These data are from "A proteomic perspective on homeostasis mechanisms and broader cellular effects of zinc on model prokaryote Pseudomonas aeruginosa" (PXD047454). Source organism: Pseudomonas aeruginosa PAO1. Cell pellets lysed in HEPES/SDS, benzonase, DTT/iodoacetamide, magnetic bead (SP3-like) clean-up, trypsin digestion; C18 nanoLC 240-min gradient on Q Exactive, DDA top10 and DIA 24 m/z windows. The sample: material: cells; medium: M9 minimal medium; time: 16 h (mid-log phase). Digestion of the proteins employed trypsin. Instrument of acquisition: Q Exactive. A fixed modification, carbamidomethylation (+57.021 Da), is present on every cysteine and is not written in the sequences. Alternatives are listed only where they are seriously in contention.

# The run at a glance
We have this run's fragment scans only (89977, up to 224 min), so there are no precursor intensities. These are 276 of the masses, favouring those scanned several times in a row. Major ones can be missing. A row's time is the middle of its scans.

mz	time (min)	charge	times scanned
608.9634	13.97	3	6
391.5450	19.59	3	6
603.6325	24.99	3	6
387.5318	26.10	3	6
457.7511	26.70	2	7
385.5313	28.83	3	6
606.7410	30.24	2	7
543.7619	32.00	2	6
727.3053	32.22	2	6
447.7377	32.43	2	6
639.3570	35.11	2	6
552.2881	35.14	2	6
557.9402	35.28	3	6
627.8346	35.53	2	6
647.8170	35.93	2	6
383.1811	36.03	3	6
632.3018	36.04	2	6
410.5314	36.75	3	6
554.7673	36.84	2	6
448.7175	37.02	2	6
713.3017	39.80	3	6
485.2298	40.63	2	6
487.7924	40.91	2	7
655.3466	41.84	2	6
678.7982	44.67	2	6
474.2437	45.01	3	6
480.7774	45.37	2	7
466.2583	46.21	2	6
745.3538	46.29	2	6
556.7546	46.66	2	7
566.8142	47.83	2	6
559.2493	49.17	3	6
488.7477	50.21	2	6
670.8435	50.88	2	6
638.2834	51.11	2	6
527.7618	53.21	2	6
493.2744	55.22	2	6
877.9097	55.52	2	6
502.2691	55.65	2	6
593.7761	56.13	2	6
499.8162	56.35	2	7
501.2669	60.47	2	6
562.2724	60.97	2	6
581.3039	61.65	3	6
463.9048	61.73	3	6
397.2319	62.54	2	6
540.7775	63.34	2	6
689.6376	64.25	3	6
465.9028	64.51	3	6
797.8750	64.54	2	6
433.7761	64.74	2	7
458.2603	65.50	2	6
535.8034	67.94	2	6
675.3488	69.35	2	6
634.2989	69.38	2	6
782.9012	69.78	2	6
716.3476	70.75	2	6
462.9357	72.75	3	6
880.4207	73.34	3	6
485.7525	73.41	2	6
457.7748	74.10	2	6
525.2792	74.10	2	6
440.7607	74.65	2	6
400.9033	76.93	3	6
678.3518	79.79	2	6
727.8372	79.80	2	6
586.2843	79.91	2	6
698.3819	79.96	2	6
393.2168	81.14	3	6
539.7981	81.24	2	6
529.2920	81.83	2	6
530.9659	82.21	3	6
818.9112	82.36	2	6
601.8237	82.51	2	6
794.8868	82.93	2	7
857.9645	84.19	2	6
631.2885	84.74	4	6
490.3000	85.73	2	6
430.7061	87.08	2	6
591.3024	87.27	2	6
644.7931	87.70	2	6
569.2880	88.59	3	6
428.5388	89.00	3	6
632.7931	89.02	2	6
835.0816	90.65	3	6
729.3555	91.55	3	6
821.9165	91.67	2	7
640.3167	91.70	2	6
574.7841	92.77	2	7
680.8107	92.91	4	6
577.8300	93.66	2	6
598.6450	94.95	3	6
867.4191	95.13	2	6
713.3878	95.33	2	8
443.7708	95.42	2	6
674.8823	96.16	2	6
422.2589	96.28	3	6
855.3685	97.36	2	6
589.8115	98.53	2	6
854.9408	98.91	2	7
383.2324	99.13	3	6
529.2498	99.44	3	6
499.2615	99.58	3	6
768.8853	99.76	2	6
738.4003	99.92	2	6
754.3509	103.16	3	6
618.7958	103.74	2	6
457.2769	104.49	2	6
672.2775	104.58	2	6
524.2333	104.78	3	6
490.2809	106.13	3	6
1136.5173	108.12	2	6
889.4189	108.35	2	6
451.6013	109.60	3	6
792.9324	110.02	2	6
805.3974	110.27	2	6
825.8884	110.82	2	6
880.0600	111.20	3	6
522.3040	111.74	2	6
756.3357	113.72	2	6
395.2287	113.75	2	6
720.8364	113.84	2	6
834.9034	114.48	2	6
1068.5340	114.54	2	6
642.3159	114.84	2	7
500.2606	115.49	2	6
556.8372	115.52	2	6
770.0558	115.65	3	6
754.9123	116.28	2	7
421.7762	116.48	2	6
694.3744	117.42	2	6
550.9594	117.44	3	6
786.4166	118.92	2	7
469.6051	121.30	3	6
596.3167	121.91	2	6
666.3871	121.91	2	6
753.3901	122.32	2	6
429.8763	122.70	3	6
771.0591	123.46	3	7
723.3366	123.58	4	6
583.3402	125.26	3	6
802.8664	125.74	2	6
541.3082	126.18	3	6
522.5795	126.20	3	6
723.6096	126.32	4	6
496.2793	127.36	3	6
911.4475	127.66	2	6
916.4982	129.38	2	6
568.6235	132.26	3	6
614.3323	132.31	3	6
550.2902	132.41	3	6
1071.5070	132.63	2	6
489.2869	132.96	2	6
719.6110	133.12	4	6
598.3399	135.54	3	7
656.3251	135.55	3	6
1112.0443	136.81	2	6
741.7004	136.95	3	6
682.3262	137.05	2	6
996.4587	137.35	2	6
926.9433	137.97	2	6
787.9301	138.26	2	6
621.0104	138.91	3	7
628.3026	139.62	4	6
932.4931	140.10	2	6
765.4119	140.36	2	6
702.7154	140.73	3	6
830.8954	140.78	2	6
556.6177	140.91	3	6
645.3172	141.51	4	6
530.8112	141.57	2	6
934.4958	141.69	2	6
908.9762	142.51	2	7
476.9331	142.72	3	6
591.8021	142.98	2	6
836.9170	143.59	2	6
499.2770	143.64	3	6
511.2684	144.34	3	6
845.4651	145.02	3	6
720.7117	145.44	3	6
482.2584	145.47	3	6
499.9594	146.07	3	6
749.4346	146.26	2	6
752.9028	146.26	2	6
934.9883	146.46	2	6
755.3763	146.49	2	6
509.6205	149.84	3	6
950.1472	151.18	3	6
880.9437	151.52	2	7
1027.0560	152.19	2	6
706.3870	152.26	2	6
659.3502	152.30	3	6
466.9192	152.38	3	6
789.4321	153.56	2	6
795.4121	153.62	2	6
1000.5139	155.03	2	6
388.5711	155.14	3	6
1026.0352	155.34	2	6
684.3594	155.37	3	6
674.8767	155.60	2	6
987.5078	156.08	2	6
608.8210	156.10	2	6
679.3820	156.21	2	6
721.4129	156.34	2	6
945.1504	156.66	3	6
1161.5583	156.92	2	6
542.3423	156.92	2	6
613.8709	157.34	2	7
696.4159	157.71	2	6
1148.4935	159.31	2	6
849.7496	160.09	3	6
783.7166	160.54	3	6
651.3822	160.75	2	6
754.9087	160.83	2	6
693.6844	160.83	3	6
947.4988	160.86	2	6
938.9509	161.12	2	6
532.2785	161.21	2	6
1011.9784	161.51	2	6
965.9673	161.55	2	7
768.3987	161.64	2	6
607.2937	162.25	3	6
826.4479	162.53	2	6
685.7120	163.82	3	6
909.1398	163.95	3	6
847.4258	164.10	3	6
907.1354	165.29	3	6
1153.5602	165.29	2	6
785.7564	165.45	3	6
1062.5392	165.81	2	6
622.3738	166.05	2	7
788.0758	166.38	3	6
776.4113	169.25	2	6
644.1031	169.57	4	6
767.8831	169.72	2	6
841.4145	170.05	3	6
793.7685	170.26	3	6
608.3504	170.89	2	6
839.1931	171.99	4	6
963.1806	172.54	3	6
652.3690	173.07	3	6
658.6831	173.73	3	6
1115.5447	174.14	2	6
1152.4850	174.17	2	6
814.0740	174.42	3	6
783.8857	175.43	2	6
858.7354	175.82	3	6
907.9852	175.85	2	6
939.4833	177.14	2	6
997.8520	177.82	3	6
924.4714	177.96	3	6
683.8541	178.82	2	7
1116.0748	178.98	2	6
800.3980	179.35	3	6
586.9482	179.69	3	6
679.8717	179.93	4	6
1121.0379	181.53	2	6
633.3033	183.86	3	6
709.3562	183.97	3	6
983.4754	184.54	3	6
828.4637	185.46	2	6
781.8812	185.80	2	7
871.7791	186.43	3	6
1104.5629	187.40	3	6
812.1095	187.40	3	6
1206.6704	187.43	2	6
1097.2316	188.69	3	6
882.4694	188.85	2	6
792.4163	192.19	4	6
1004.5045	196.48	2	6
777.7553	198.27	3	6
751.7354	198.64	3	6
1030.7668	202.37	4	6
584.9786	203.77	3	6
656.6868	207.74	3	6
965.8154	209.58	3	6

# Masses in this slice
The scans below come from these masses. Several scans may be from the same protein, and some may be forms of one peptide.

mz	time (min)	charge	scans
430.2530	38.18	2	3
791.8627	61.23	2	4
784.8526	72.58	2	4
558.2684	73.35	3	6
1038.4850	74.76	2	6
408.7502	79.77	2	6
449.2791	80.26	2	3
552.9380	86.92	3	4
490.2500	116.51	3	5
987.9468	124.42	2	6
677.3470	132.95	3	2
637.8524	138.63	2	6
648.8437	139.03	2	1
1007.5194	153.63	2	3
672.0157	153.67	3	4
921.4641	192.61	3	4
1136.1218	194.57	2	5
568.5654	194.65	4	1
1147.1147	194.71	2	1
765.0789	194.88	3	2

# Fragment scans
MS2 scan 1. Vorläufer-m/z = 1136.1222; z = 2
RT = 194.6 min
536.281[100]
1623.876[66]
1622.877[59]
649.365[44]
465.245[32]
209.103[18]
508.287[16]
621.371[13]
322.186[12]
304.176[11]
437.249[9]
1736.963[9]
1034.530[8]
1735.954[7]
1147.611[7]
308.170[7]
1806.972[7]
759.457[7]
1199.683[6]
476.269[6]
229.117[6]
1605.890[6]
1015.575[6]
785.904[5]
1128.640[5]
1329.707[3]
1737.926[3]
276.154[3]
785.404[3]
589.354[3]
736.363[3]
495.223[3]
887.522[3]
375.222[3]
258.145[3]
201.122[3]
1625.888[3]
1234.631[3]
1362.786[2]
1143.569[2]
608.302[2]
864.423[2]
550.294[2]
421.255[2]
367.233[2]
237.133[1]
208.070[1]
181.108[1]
Ions assigned:
* 181.108 = internal HA-CO
* 201.122 = a2
* 209.103 = internal HA
* 229.117 = b2
* 237.133 = internal VH
* 258.145 = y2-H2O
* 276.154 = y2
* 308.170 = internal VHA
* 322.186 = internal HAI
* 375.222 = y3
* 421.255 = internal LVHA
* 437.249 = a4
* 465.245 = b4
* 476.269 = y4
* 495.223 = internal PYYA
* 508.287 = a5
* 536.281 = b5
* 589.354 = y5
* 608.302 = internal PYYAI
* 621.371 = a6
* 649.365 = b6
* 736.363 = internal PYYAIQ
* 759.457 = y7
* 785.404 = b14++
* 785.904 = b14++ isotope
* 887.522 = y8
* 1015.575 = y9
* 1143.569 = b10
* 1199.683 = y11
* 1622.877 = y14
* 1623.876 = y14 isotope
* 1735.954 = y15
* 1736.963 = y15 isotope
Plausible peptides:
1. DLVHAIPYYAIQQGLLTVEK (0.99)
Source protein: Aconitate hydratase B (acnB, Q9I2V5)

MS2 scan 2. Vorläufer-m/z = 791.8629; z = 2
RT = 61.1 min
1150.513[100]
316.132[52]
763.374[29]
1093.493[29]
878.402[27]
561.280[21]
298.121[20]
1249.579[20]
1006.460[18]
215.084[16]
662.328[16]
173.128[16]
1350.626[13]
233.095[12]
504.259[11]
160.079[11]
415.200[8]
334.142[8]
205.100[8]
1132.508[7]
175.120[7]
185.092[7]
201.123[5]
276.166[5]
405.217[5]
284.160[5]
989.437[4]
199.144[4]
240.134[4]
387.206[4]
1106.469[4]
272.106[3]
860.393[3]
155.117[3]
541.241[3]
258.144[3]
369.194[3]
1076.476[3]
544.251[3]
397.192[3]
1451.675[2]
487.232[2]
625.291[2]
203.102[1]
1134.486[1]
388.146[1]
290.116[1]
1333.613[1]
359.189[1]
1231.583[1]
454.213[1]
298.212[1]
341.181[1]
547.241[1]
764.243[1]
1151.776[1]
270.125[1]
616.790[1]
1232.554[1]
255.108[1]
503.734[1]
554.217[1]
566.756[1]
Ions assigned:
* 173.128 = internal TV-CO
* 175.120 = y1
* 185.092 = internal TT-H2O
* 201.123 = internal TV
* 203.102 = internal TT
* 205.100 = a2
* 215.084 = b2-H2O
* 233.095 = b2
* 240.134 = internal TVG-H2O
* 258.144 = internal TVG
* 276.166 = y2
* 316.132 = b3-H2O
* 334.142 = b3
* 359.189 = internal TTVG
* 388.146 = internal GSQD
* 415.200 = b4-H2O
* 487.232 = y4-NH3
* 503.734 = y9++
* 504.259 = y4
* 544.251 = y5-NH3
* 561.280 = y5
* 566.756 = y11-H2O++
* 625.291 = y12++
* 662.328 = y6
* 763.374 = y7
* 860.393 = y8-H2O
* 878.402 = y8
* 989.437 = y9-NH3
* 1006.460 = y9
* 1093.493 = y10
* 1132.508 = y11-H2O
* 1150.513 = y11
* 1232.554 = y12-NH3
* 1249.579 = y12
* 1333.613 = y13-NH3
* 1350.626 = y13
* 1451.675 = y14
Plausible peptides:
1. MTTVGSQDTTGPMTR (0.99)
Source protein: Aconitate hydratase B (acnB, Q9I2V5)

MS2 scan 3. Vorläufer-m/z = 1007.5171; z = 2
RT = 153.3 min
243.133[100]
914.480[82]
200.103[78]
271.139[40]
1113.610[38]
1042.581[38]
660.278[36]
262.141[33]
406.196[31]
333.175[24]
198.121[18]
Ions assigned:
* 200.103 = b2
* 243.133 = internal EL
* 262.141 = y2
* 271.139 = b3
* 333.175 = y3
* 914.480 = y8
* 1042.581 = y9
* 1113.610 = y10
Plausible peptides:
1. AQAMEAWLAKPELLEADK (0.90)
Source protein: Aconitate hydratase B (acnB, Q9I2V5)

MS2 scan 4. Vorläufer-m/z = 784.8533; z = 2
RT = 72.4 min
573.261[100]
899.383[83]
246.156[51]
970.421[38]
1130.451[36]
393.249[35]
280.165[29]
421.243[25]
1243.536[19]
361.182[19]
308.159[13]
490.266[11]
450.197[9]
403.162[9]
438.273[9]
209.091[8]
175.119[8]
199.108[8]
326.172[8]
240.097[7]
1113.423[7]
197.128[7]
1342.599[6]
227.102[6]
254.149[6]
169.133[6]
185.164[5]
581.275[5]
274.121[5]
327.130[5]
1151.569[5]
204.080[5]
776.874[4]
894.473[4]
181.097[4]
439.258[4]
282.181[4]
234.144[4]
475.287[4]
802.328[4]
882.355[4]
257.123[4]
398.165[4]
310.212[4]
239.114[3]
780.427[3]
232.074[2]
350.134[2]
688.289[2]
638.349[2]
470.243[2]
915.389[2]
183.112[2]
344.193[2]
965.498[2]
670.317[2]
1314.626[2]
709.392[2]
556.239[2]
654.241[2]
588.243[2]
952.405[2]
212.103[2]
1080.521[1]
Ions assigned:
* 169.133 = internal PV-CO
* 175.119 = y1
* 197.128 = internal PV
* 199.108 = a2
* 204.080 = internal CA-CO
* 209.091 = b2-H2O
* 212.103 = internal PN
* 227.102 = b2
* 232.074 = internal CA
* 246.156 = y2
* 274.121 = internal LC
* 308.159 = b3-H2O
* 310.212 = internal PVL
* 326.172 = b3
* 327.130 = internal PND
* 361.182 = y3
* 398.165 = internal APND
* 421.243 = b4-H2O
* 439.258 = b4
* 450.197 = y8++
* 470.243 = internal PVLC
* 556.239 = y5-NH3
* 573.261 = y5
* 581.275 = b5-H2O
* 670.317 = b6
* 688.289 = y6
* 802.328 = y7
* 882.355 = y8-NH3
* 899.383 = y8
* 952.405 = y9-H2O
* 970.421 = y9
* 1113.423 = y10-NH3
* 1130.451 = y10
* 1243.536 = y11
* 1342.599 = y12
Plausible peptides:
1. EPVLCAPNDPDDAR (0.99)
Source protein: Aconitate hydratase B (acnB, Q9I2V5)

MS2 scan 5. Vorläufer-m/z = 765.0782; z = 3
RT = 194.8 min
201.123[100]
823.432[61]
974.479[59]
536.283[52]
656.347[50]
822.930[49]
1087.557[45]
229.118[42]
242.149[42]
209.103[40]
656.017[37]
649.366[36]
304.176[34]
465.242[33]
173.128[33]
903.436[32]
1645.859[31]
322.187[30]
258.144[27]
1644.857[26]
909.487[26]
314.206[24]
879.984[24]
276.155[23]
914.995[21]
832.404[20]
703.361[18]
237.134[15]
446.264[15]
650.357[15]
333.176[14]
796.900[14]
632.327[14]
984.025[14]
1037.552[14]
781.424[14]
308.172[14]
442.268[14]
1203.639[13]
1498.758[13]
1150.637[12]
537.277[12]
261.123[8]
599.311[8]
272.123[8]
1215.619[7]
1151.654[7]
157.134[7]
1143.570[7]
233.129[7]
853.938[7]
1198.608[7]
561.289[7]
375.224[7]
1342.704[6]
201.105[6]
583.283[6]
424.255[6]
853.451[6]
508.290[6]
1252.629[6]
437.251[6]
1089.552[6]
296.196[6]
Ions assigned: -
Plausible peptides: unidentified

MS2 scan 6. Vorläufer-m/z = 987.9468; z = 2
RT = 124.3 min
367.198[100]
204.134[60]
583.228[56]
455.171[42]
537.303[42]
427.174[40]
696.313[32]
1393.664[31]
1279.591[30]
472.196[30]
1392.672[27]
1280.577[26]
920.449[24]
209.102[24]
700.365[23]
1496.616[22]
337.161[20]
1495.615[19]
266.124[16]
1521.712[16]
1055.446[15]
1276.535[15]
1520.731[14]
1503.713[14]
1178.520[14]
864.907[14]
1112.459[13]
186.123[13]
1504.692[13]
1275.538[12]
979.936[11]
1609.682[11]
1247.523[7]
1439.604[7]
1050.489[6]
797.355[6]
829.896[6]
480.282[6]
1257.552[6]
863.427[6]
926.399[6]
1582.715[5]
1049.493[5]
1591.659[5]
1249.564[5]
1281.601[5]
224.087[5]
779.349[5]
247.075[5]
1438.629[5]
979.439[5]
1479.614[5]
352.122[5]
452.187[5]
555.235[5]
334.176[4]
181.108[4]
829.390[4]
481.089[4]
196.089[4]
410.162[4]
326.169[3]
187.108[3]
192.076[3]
Ions assigned:
* 181.108 = internal AH-CO
* 186.123 = y2-H2O
* 187.108 = y2-NH3
* 204.134 = y2
* 209.102 = internal AH
* 247.075 = b2
* 266.124 = internal HQ
* 334.176 = internal YGI
* 337.161 = internal AHQ
* 367.198 = y3
* 427.174 = a4
* 452.187 = internal DAHQ
* 455.171 = b4
* 480.282 = y4
* 537.303 = y5
* 555.235 = a5
* 583.228 = b5
* 696.313 = b6
* 700.365 = y6
* 779.349 = b7-H2O
* 797.355 = b7
* 829.390 = y14++
* 829.896 = y14++ isotope
* 863.427 = y7
* 864.907 = y15++
* 920.449 = y8
* 926.399 = b8
* 979.439 = parent-NH3++
* 1049.493 = y9
* 1050.489 = y9 isotope
* 1055.446 = b9
* 1112.459 = b10
* 1275.538 = b11
* 1276.535 = b11 isotope
* 1279.591 = y11
* 1392.672 = y12
* 1393.664 = y12 isotope
* 1495.615 = b13
* 1496.616 = b13 isotope
* 1503.713 = y13-NH3
* 1520.731 = y13
* 1591.659 = b14-NH3
Plausible peptides:
1. MDAHQLTEEGYYGIYGK (0.99)
Source protein: Aconitate hydratase B (acnB, Q9I2V5)

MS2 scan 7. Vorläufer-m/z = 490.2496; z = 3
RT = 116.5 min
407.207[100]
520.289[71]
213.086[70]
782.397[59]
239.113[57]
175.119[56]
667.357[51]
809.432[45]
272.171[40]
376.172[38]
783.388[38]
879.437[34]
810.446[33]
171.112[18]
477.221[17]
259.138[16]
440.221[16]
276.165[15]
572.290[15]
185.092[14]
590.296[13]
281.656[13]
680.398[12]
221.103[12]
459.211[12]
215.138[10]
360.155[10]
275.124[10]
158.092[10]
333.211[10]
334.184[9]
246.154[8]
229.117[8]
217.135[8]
Ions assigned:
* 158.092 = y1-NH3
* 175.119 = y1
* 185.092 = internal PD-CO
* 213.086 = internal PD
* 215.138 = internal TL
* 221.103 = b2-H2O
* 239.113 = b2
* 259.138 = y2-NH3
* 275.124 = internal HH
* 276.165 = y2
* 334.184 = y5++
* 360.155 = internal PDF
* 376.172 = b3
* 407.207 = y3
* 440.221 = y7++
* 459.211 = b4-H2O
* 477.221 = b4
* 520.289 = y4
* 572.290 = b5-H2O
* 590.296 = b5
* 667.357 = y5
* 879.437 = y7
Plausible peptides:
1. THHTLPDFIMTR (0.99)
Source protein: Aconitate hydratase B (acnB, Q9I2V5)

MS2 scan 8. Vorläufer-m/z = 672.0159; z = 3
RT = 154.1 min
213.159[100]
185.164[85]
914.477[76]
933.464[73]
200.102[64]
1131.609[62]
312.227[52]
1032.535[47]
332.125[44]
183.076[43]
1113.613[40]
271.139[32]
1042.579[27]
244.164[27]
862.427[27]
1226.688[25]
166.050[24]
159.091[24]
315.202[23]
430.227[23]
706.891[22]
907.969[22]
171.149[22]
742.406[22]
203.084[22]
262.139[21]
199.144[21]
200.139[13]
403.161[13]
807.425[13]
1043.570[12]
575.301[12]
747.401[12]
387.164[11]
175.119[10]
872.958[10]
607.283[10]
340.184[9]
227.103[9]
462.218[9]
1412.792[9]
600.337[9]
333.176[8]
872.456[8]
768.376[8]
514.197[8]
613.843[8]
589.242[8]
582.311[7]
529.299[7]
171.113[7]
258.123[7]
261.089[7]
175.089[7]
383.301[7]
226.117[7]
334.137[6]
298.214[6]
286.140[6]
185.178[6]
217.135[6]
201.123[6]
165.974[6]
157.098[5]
The same neutral mass as scan 3, at another charge. The peaks in common include scan 3's b2, b3, y2, y3, y8, y9 and y10.
Ions assigned:
* 159.091 = imm. W
* 183.076 = b2-NH3
* 200.102 = b2
* 262.139 = y2
* 271.139 = b3
* 332.125 = internal AME
* 333.176 = y3
* 340.184 = internal PEL
* 387.164 = internal EAW
* 403.161 = internal AMEA
* 462.218 = y4
* 514.197 = b5-NH3
* 575.301 = y5
* 582.311 = internal PELLE
* 706.891 = y12++
* 742.406 = y13++
* 872.456 = y15++
* 872.958 = y15++ isotope
* 907.969 = y16++
* 914.477 = y8
* 1042.579 = y9
* 1113.613 = y10
* 1226.688 = y11
Plausible peptides:
1. AQAMEAWLAKPELLEADK (0.99)
Source protein: Aconitate hydratase B (acnB, Q9I2V5)

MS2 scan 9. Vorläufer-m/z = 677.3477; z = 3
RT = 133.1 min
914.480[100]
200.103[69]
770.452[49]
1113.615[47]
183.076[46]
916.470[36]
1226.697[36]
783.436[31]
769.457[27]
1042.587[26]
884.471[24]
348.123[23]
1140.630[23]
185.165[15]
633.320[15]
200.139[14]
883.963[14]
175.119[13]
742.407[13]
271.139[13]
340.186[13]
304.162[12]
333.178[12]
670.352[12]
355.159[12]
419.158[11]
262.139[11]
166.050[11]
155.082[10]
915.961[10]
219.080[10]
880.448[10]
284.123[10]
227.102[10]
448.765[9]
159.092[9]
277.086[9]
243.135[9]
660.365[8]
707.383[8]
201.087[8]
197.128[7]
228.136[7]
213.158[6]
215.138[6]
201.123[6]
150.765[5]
Relative to scan 8, the neutral mass is about 16.00 Da heavier. Recurring here: that scan's b2, b3, y2, y3, y8, y10, y11 and y13++. Shifted by that mass, divided by the ion's charge: scan 8's y15++ to 880.448, y16++ to 915.961.
Ions assigned:
* 159.092 = imm. W
* 183.076 = b2-NH3
* 200.103 = b2
* 200.139 = internal AK
* 201.087 = internal EA
* 215.138 = internal EL-CO
* 219.080 = internal AM(ox)
* 227.102 = internal PE
* 243.135 = internal EL
* 262.139 = y2
* 271.139 = b3
* 277.086 = internal M(ox)E
* 333.178 = y3
* 340.186 = internal PEL
* 348.123 = internal AM(ox)E
* 419.158 = internal AM(ox)EA
* 742.407 = y13++
* 880.448 = y15++
* 883.963 = y16-CH4SO++
* 884.471 = y16-CH4SO++ isotope
* 914.480 = y8
* 915.961 = y16++
* 1113.615 = y10
* 1226.697 = y11
Plausible peptides:
1. AQAM(ox)EAWLAKPELLEADK (0.99)
Source protein: Aconitate hydratase B (acnB, Q9I2V5)

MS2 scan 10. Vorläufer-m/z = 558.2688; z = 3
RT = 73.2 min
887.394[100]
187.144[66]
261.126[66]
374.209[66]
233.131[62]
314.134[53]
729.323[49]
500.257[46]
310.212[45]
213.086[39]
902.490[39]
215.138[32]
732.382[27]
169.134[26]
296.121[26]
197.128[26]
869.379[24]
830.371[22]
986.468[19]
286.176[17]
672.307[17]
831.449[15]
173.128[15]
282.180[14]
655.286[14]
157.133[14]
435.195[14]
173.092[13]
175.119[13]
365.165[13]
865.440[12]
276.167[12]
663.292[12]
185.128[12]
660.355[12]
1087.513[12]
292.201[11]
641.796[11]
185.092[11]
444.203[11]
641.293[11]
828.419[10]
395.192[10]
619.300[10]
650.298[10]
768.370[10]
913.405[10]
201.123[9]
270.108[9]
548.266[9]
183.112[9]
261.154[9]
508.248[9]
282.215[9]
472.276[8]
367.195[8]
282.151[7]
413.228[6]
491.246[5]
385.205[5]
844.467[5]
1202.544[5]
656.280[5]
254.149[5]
Ions assigned:
* 173.128 = internal TV-CO
* 175.119 = y1
* 183.112 = internal TV-H2O
* 185.092 = internal PD-CO
* 197.128 = b2-CH4SO
* 201.123 = internal TV
* 213.086 = internal PD
* 233.131 = a2
* 261.126 = b2
* 276.167 = y2
* 296.121 = internal PDT-H2O
* 310.212 = b3-CH4SO
* 314.134 = internal PDT
* 365.165 = y7++
* 374.209 = b3
* 413.228 = y3
* 435.195 = y9-H2O++
* 444.203 = y9++
* 500.257 = y4
* 641.293 = y13-H2O++
* 641.796 = y13-NH3++
* 650.298 = y13++
* 655.286 = y6-NH3
* 672.307 = y6
* 729.323 = y7
* 830.371 = y8
* 869.379 = y9-H2O
* 887.394 = y9
* 986.468 = y10
* 1087.513 = y11
* 1202.544 = y12
Plausible peptides:
1. M(ox)LLPDTVGTGGDSHTR (0.99)
Source protein: Aconitate hydratase B (acnB, Q9I2V5)

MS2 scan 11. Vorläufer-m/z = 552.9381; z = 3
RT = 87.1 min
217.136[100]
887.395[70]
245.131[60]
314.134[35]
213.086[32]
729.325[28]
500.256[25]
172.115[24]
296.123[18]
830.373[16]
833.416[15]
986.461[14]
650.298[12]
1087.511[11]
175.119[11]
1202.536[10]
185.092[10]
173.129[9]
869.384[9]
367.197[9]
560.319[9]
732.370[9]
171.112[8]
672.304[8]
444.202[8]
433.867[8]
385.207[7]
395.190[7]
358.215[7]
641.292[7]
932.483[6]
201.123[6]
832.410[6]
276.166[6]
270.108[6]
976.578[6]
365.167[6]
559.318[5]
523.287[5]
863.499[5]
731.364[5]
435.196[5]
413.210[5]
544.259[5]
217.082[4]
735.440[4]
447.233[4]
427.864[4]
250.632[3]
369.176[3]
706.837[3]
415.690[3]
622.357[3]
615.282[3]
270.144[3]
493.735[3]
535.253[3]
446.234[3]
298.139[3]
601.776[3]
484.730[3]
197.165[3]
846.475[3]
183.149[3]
Compared with scan 10, the neutral mass is about 15.99 Da lighter. The peaks in common include that scan's y7++, y8, y9, y9++, y10, y11, y12 and y13++. Shifted by that mass: scan 10's b2 to 245.131, b3 to 358.215.
Ions assigned:
* 173.129 = internal TV-CO
* 175.119 = y1
* 185.092 = internal PD-CO
* 201.123 = internal TV
* 213.086 = internal PD
* 217.082 = internal DT
* 217.136 = a2
* 245.131 = b2
* 250.632 = y4++
* 276.166 = y2
* 296.123 = internal PDT-H2O
* 314.134 = internal PDT
* 358.215 = b3
* 365.167 = y7++
* 415.690 = y8++
* 433.867 = y13+++
* 435.196 = y9-H2O++
* 444.202 = y9++
* 484.730 = y10-H2O++
* 493.735 = y10++
* 500.256 = y4
* 535.253 = y11-H2O++
* 544.259 = y11++
* 601.776 = y12++
* 615.282 = y5
* 641.292 = y13-H2O++
* 650.298 = y13++
* 672.304 = y6
* 706.837 = y14++
* 729.325 = y7
* 830.373 = y8
* 869.384 = y9-H2O
* 887.395 = y9
* 986.461 = y10
* 1087.511 = y11
* 1202.536 = y12
Plausible peptides:
1. MLLPDTVGTGGDSHTR (0.99)
Source protein: Aconitate hydratase B (acnB, Q9I2V5)

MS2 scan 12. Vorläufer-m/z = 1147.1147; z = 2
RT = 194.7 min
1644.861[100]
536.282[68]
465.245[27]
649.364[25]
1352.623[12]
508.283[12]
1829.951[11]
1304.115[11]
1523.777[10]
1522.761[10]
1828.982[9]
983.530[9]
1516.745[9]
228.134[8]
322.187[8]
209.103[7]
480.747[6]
Ions assigned:
* 209.103 = internal HA
* 322.187 = internal HAI
* 465.245 = b4
* 536.282 = b5
* 649.364 = b6
* 983.530 = y17++
* 1644.861 = y14
* 1828.982 = y16
Plausible peptides:
1. DLVHAIPYYAIQQGLLTVEK with a sodium ion in place of a proton (+21.982 Da) (unlocalised) (0.40)
Source protein: Aconitate hydratase B (acnB, Q9I2V5), if the peptide is right

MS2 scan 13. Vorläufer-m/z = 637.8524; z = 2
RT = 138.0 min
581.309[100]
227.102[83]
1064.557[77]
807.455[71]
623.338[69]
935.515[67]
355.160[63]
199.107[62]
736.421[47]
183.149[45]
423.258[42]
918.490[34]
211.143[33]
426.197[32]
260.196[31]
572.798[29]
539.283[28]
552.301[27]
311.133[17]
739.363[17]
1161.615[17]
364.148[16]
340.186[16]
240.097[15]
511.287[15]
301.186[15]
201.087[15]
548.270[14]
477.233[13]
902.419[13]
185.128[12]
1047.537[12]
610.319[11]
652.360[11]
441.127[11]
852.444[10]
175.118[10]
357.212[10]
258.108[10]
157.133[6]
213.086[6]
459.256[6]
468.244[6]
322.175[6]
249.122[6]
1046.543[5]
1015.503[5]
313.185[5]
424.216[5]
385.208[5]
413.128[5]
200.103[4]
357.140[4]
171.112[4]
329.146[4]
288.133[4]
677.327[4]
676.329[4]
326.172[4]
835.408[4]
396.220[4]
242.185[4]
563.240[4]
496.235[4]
Ions assigned:
* 157.133 = internal AI-CO
* 183.149 = a2
* 185.128 = internal AI
* 199.107 = internal PE-CO
* 200.103 = internal QA
* 201.087 = internal AE
* 211.143 = b2
* 227.102 = internal PE
* 240.097 = internal EQ-H2O
* 242.185 = y2-H2O
* 258.108 = internal EQ
* 260.196 = y2
* 311.133 = internal EQA-H2O
* 313.185 = internal QAI
* 322.175 = b3-H2O
* 329.146 = internal EQA
* 340.186 = b3
* 355.160 = internal PEQ
* 364.148 = internal AEY
* 385.208 = internal AIAE
* 423.258 = y3
* 426.197 = internal PEQA
* 459.256 = y8-H2O++
* 468.244 = b4
* 477.233 = internal IAEY
* 511.287 = a5
* 539.283 = b5
* 552.301 = y4
* 572.798 = y10-NH3++
* 581.309 = y10++
* 610.319 = internal PEQAIA
* 623.338 = y5
* 652.360 = b6
* 736.421 = y6
* 807.455 = y7
* 852.444 = b8
* 918.490 = y8-NH3
* 935.515 = y8
* 1015.503 = b9
* 1046.543 = y9-H2O
* 1047.537 = y9-NH3
* 1064.557 = y9
* 1161.615 = y10
Plausible peptides:
1. LPEQAIAEYLK (0.99)
Source protein: Aconitate hydratase B (acnB, Q9I2V5)

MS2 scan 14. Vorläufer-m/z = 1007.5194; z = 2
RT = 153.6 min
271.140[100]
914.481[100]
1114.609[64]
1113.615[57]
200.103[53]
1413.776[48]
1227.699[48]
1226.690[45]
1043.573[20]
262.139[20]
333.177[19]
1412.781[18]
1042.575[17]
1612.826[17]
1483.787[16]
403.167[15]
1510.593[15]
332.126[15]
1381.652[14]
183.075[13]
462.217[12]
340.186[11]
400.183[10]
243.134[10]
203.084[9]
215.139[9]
The same neutral mass as scan 8, at another charge and at about the same time. Shared peaks include scan 8's b3, y2, y3, y4, y8, y9, y10 and y11.
Ions assigned:
* 183.075 = b2-NH3
* 200.103 = b2
* 203.084 = internal AM
* 215.139 = internal EL-CO
* 243.134 = internal EL
* 262.139 = y2
* 271.140 = b3
* 332.126 = internal AME
* 333.177 = y3
* 340.186 = internal PEL
* 403.167 = internal AMEA
* 462.217 = y4
* 914.481 = y8
* 1042.575 = y9
* 1043.573 = y9 isotope
* 1113.615 = y10
* 1114.609 = y10 isotope
* 1226.690 = y11
* 1227.699 = y11 isotope
* 1412.781 = y12
* 1483.787 = y13
Plausible peptides:
1. AQAMEAWLAKPELLEADK (0.99)
Source protein: Aconitate hydratase B (acnB, Q9I2V5)

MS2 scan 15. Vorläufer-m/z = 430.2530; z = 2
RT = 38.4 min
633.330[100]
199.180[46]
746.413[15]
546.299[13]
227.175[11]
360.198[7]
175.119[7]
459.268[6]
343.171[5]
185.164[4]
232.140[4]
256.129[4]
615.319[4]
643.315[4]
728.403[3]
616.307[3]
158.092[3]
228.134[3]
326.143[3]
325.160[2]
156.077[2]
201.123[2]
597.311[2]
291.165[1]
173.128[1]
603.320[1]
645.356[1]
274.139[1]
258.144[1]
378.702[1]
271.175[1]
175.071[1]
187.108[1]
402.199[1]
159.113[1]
Ions assigned:
* 158.092 = y1-NH3
* 159.113 = internal SV-CO
* 173.128 = internal LS-CO
* 175.071 = internal SS
* 175.119 = y1
* 187.108 = internal SV
* 199.180 = a2
* 201.123 = internal LS
* 227.175 = b2
* 228.134 = internal VQ
* 232.140 = y2
* 256.129 = internal SSV-H2O
* 274.139 = internal SSV
* 343.171 = y3-NH3
* 360.198 = y3
* 402.199 = internal SSVQ
* 459.268 = y4
* 546.299 = y5
* 615.319 = y6-H2O
* 616.307 = y6-NH3
* 633.330 = y6
* 728.403 = y7-H2O
* 746.413 = y7
Plausible peptides:
1. LLSSVQGR (0.99)
Source protein: Aconitate hydratase B (acnB, Q9I2V5)

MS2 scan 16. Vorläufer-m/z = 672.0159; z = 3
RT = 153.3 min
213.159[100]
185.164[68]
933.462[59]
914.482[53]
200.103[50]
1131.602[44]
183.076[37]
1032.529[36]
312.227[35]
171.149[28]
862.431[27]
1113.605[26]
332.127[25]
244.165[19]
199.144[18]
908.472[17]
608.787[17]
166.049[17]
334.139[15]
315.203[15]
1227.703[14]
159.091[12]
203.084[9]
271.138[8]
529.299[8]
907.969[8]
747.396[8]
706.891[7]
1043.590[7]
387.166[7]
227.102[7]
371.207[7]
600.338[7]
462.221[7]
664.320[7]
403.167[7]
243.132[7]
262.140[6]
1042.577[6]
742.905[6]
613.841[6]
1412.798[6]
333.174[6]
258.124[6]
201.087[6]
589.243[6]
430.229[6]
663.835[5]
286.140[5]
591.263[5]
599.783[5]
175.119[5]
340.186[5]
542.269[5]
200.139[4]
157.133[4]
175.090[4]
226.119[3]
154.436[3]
Same precursor as scan 8. The peaks in common include scan 8's y2, y3, y4, y8, y9, y10, y12++ and y16++.
Ions assigned:
* 159.091 = imm. W
* 183.076 = b2-NH3
* 200.103 = b2
* 262.140 = y2
* 271.138 = b3
* 332.127 = internal AME
* 333.174 = y3
* 340.186 = internal PEL
* 371.207 = internal AWL
* 387.166 = internal EAW
* 403.167 = internal AMEA
* 462.221 = y4
* 542.269 = b10-NH3++
* 663.835 = b12++
* 706.891 = y12++
* 907.969 = y16++
* 914.482 = y8
* 1042.577 = y9
* 1043.590 = y9 isotope
* 1113.605 = y10
* 1412.798 = y12
Plausible peptides:
1. AQAMEAWLAKPELLEADK (0.99)
Source protein: Aconitate hydratase B (acnB, Q9I2V5)
Further peaks fit a co-eluting peptide: LVVVADFAVDAPK (2+), giving b2 213.159, y2 244.165, b3 312.227, y3 315.203, y4 430.229, y5 529.299, y6 600.338, y8 862.431, y9 933.462, y10 1032.529, y11 1131.602

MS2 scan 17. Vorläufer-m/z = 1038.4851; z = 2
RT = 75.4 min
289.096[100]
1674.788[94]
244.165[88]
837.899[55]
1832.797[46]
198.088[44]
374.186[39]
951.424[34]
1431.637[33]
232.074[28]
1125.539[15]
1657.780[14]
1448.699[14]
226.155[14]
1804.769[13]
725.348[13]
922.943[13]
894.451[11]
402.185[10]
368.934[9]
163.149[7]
Ions assigned:
* 226.155 = y2-H2O
* 232.074 = b2
* 244.165 = y2
* 289.096 = b3
* 374.186 = a4
* 402.185 = b4
* 837.899 = y15++
* 894.451 = y16++
* 922.943 = y17++
* 951.424 = y8
* 1125.539 = b11
* 1448.699 = y13
* 1657.780 = y15-NH3
* 1674.788 = y15
* 1832.797 = b17
Plausible peptides:
1. ACGLPEGQGVRPGTYCEPK (0.90)
Source protein: Aconitate hydratase B (acnB, Q9I2V5)

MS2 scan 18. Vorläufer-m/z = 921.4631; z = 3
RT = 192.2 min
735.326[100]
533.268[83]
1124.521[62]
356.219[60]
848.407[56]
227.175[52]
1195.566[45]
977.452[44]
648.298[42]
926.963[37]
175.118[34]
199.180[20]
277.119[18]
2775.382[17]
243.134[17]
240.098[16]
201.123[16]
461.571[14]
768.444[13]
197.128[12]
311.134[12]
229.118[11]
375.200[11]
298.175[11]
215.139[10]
Ions assigned:
* 175.118 = y1
* 197.128 = internal LT-H2O
* 199.180 = a2
* 201.123 = internal TV
* 215.139 = internal LT
* 227.175 = b2
* 229.118 = internal DL
* 243.134 = internal LE
* 277.119 = internal FE
* 356.219 = b3
* 375.200 = y3
* 533.268 = y5
* 648.298 = y6
* 735.326 = y7
* 768.444 = b7
* 848.407 = y8
* 977.452 = y9
* 1124.521 = y10
* 1195.566 = y11
Plausible peptides:
1. ILEIEGLNDLTVEQAFELSDASAER (0.99)
Source protein: Aconitate hydratase B (acnB, Q9I2V5)

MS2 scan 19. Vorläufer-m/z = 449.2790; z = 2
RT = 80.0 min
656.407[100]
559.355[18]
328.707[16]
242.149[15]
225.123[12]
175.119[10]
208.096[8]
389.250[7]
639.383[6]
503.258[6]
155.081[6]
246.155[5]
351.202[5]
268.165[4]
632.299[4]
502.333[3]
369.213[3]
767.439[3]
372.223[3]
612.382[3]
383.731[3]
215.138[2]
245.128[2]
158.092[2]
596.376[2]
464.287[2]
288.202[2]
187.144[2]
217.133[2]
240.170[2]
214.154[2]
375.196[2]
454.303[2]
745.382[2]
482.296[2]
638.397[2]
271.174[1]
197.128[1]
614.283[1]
Ions assigned:
* 155.081 = internal PG
* 158.092 = y1-NH3
* 175.119 = y1
* 187.144 = internal IT-CO
* 197.128 = internal IT-H2O
* 214.154 = a2
* 215.138 = internal IT
* 225.123 = b2-NH3
* 242.149 = b2
* 268.165 = internal PGI
* 271.174 = y2-NH3
* 288.202 = y2
* 328.707 = y6++
* 369.213 = internal PGIT
* 372.223 = y3-NH3
* 383.731 = y7-H2O++
* 389.250 = y3
* 482.296 = internal PGITL
* 502.333 = y4
* 559.355 = y5
* 638.397 = y6-H2O
* 639.383 = y6-NH3
* 656.407 = y6
* 767.439 = y7-NH3
Plausible peptides:
1. LQPGITLR (0.99)
Source protein: Aconitate hydratase B (acnB, Q9I2V5)

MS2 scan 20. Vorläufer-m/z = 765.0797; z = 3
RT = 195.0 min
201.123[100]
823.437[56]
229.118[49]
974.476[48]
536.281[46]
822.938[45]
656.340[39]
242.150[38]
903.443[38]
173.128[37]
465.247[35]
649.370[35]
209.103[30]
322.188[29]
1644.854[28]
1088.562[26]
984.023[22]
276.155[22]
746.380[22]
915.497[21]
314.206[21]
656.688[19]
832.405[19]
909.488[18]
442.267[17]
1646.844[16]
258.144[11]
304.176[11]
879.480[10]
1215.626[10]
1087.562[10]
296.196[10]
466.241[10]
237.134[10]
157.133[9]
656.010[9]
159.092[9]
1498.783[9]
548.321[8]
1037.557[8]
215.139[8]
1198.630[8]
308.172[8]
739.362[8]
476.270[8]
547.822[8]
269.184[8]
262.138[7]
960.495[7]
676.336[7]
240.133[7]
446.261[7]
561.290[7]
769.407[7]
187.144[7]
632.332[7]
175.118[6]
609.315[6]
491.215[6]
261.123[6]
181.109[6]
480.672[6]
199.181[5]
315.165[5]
Ions assigned: -
Plausible peptides: unknown

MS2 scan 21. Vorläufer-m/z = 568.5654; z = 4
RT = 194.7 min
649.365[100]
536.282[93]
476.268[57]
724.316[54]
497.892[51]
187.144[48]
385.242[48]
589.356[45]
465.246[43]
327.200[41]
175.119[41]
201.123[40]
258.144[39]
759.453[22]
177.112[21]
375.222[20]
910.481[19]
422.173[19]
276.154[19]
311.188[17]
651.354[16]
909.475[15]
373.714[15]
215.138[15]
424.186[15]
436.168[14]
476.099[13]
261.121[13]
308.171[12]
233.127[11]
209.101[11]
The same neutral mass as scan 1, at another charge and at about the same time. Shared peaks include that scan's b4, b5, b6, y2, y3, y4, y5 and y7.
Ions assigned:
* 187.144 = internal LT-CO
* 201.123 = a2
* 209.101 = internal HA
* 215.138 = internal LT
* 233.127 = b4++
* 258.144 = y2-H2O
* 261.121 = internal PY
* 276.154 = y2
* 308.171 = internal VHA
* 373.714 = b7++
* 375.222 = y3
* 385.242 = internal GLLT
* 424.186 = internal PYY
* 465.246 = b4
* 476.268 = y4
* 536.282 = b5
* 589.356 = y5
* 649.365 = b6
* 759.453 = y7
* 909.475 = b8
Plausible peptides:
1. DLVHAIPYYAIQQGLLTVEK (0.99)
Source protein: Aconitate hydratase B (acnB, Q9I2V5)

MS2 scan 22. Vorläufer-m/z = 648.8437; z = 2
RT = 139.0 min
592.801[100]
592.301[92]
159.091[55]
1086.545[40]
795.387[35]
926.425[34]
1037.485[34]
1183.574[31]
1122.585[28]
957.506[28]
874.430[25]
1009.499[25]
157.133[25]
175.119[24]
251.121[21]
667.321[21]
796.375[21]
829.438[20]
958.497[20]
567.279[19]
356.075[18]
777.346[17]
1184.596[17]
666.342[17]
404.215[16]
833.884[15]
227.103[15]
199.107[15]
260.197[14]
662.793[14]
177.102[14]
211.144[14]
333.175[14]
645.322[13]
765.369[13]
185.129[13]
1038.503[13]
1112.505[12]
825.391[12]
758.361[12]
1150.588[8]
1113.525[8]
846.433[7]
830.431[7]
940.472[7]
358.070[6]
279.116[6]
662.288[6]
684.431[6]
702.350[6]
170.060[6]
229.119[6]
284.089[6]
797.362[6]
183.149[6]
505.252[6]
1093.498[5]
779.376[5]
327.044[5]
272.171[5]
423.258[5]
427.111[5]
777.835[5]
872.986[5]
Compared with scan 13, the neutral mass is about 21.98 Da heavier. Recurring here: that scan's b2, y2 and y3. Shifted by that mass: that scan's b8 to 874.430, b9 to 1037.485, y5 to 645.322, y7 to 829.438, y8 to 957.506.
Ions assigned:
* 183.149 = a2
* 211.144 = b2
* 260.197 = y2
* 423.258 = y3
* 592.301 = y10++
* 592.801 = y10++ isotope
* 645.322 = y5
* 829.438 = y7
* 846.433 = a8
* 874.430 = b8
* 940.472 = y8-NH3
* 957.506 = y8
* 1009.499 = a9
* 1037.485 = b9
* 1086.545 = y9
* 1122.585 = a10
* 1150.588 = b10
* 1183.574 = y10
Plausible peptides:
1. LPEQAIAEYLK + a sodium ion in place of a proton (+21.982 Da) (site open) (0.90)
Source protein: Aconitate hydratase B (acnB, Q9I2V5)

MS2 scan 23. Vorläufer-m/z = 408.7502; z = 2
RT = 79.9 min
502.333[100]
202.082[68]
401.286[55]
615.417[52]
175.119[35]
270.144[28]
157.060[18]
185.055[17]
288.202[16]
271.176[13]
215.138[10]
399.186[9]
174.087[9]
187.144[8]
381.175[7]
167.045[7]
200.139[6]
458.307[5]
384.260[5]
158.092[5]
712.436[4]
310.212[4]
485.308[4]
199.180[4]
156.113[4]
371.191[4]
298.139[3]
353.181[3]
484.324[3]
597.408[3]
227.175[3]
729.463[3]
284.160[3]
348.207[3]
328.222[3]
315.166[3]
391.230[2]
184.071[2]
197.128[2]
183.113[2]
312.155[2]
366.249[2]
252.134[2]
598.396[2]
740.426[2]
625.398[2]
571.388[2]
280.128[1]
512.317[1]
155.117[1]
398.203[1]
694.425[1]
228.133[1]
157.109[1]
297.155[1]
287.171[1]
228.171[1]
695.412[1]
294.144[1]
Ions assigned:
* 157.109 = y1-H2O
* 158.092 = y1-NH3
* 174.087 = a2
* 175.119 = y1
* 184.071 = b2-H2O
* 185.055 = b2-NH3
* 187.144 = internal IT-CO
* 197.128 = internal IT-H2O
* 199.180 = internal LL-CO
* 200.139 = internal NI-CO
* 202.082 = b2
* 215.138 = internal IT
* 227.175 = internal LL
* 228.133 = internal NI
* 271.176 = y2-NH3
* 287.171 = a3
* 288.202 = y2
* 297.155 = b3-H2O
* 298.139 = b3-NH3
* 310.212 = internal ITL-H2O
* 315.166 = b3
* 328.222 = internal ITL
* 384.260 = y3-NH3
* 398.203 = b4-H2O
* 399.186 = b4-NH3
* 401.286 = y3
* 484.324 = y4-H2O
* 485.308 = y4-NH3
* 502.333 = y4
* 597.408 = y5-H2O
* 598.396 = y5-NH3
* 615.417 = y5
* 712.436 = y6-NH3
* 729.463 = y6
Plausible peptides:
1. SNITLLR (0.99)
Source protein: Aconitate hydratase B (acnB, Q9I2V5)

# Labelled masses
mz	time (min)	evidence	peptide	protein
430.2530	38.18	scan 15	LLSSVQGR	acnB
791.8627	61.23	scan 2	MTTVGSQDTTGPMTR	acnB
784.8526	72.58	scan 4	EPVLCAPNDPDDAR	acnB
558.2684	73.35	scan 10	M(ox)LLPDTVGTGGDSHTR	acnB
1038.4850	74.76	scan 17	ACGLPEGQGVRPGTYCEPK	acnB
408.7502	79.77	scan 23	SNITLLR	acnB
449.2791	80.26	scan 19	LQPGITLR	acnB
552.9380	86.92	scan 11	MLLPDTVGTGGDSHTR	acnB
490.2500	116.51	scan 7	THHTLPDFIMTR	acnB
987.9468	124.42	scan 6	MDAHQLTEEGYYGIYGK	acnB
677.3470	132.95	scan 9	AQAM(ox)EAWLAKPELLEADK	acnB
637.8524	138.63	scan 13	LPEQAIAEYLK	acnB
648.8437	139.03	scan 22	LPEQAIAEYLK and a sodium ion in place of a proton (+21.982 Da), position not fixed by the fragments	acnB
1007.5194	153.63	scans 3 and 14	AQAMEAWLAKPELLEADK	acnB
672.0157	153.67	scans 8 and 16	AQAMEAWLAKPELLEADK	acnB
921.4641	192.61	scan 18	ILEIEGLNDLTVEQAFELSDASAER	acnB
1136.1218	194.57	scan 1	DLVHAIPYYAIQQGLLTVEK	acnB
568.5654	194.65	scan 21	DLVHAIPYYAIQQGLLTVEK	acnB
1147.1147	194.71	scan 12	DLVHAIPYYAIQQGLLTVEK, carrying a sodium ion in place of a proton (+21.982 Da) at an undetermined site (only a guess)	acnB, if the peptide is right
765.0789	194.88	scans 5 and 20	unlabelled	-

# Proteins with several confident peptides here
- Scans 1, 2, 3, 4, 6, 7, 8, 9, 10, 11, 13, 14, 15, 16, 17, 18, 19, 21, 22 and 23: 13 peptides of Aconitate hydratase B (acnB, Q9I2V5). These scans cover residues 392-425, 459-470, 489-504, 543-570, 581-605, 614-631, 648-665, 682-703 and 746-762 of its 869 residues. Scan 12 may belong here too.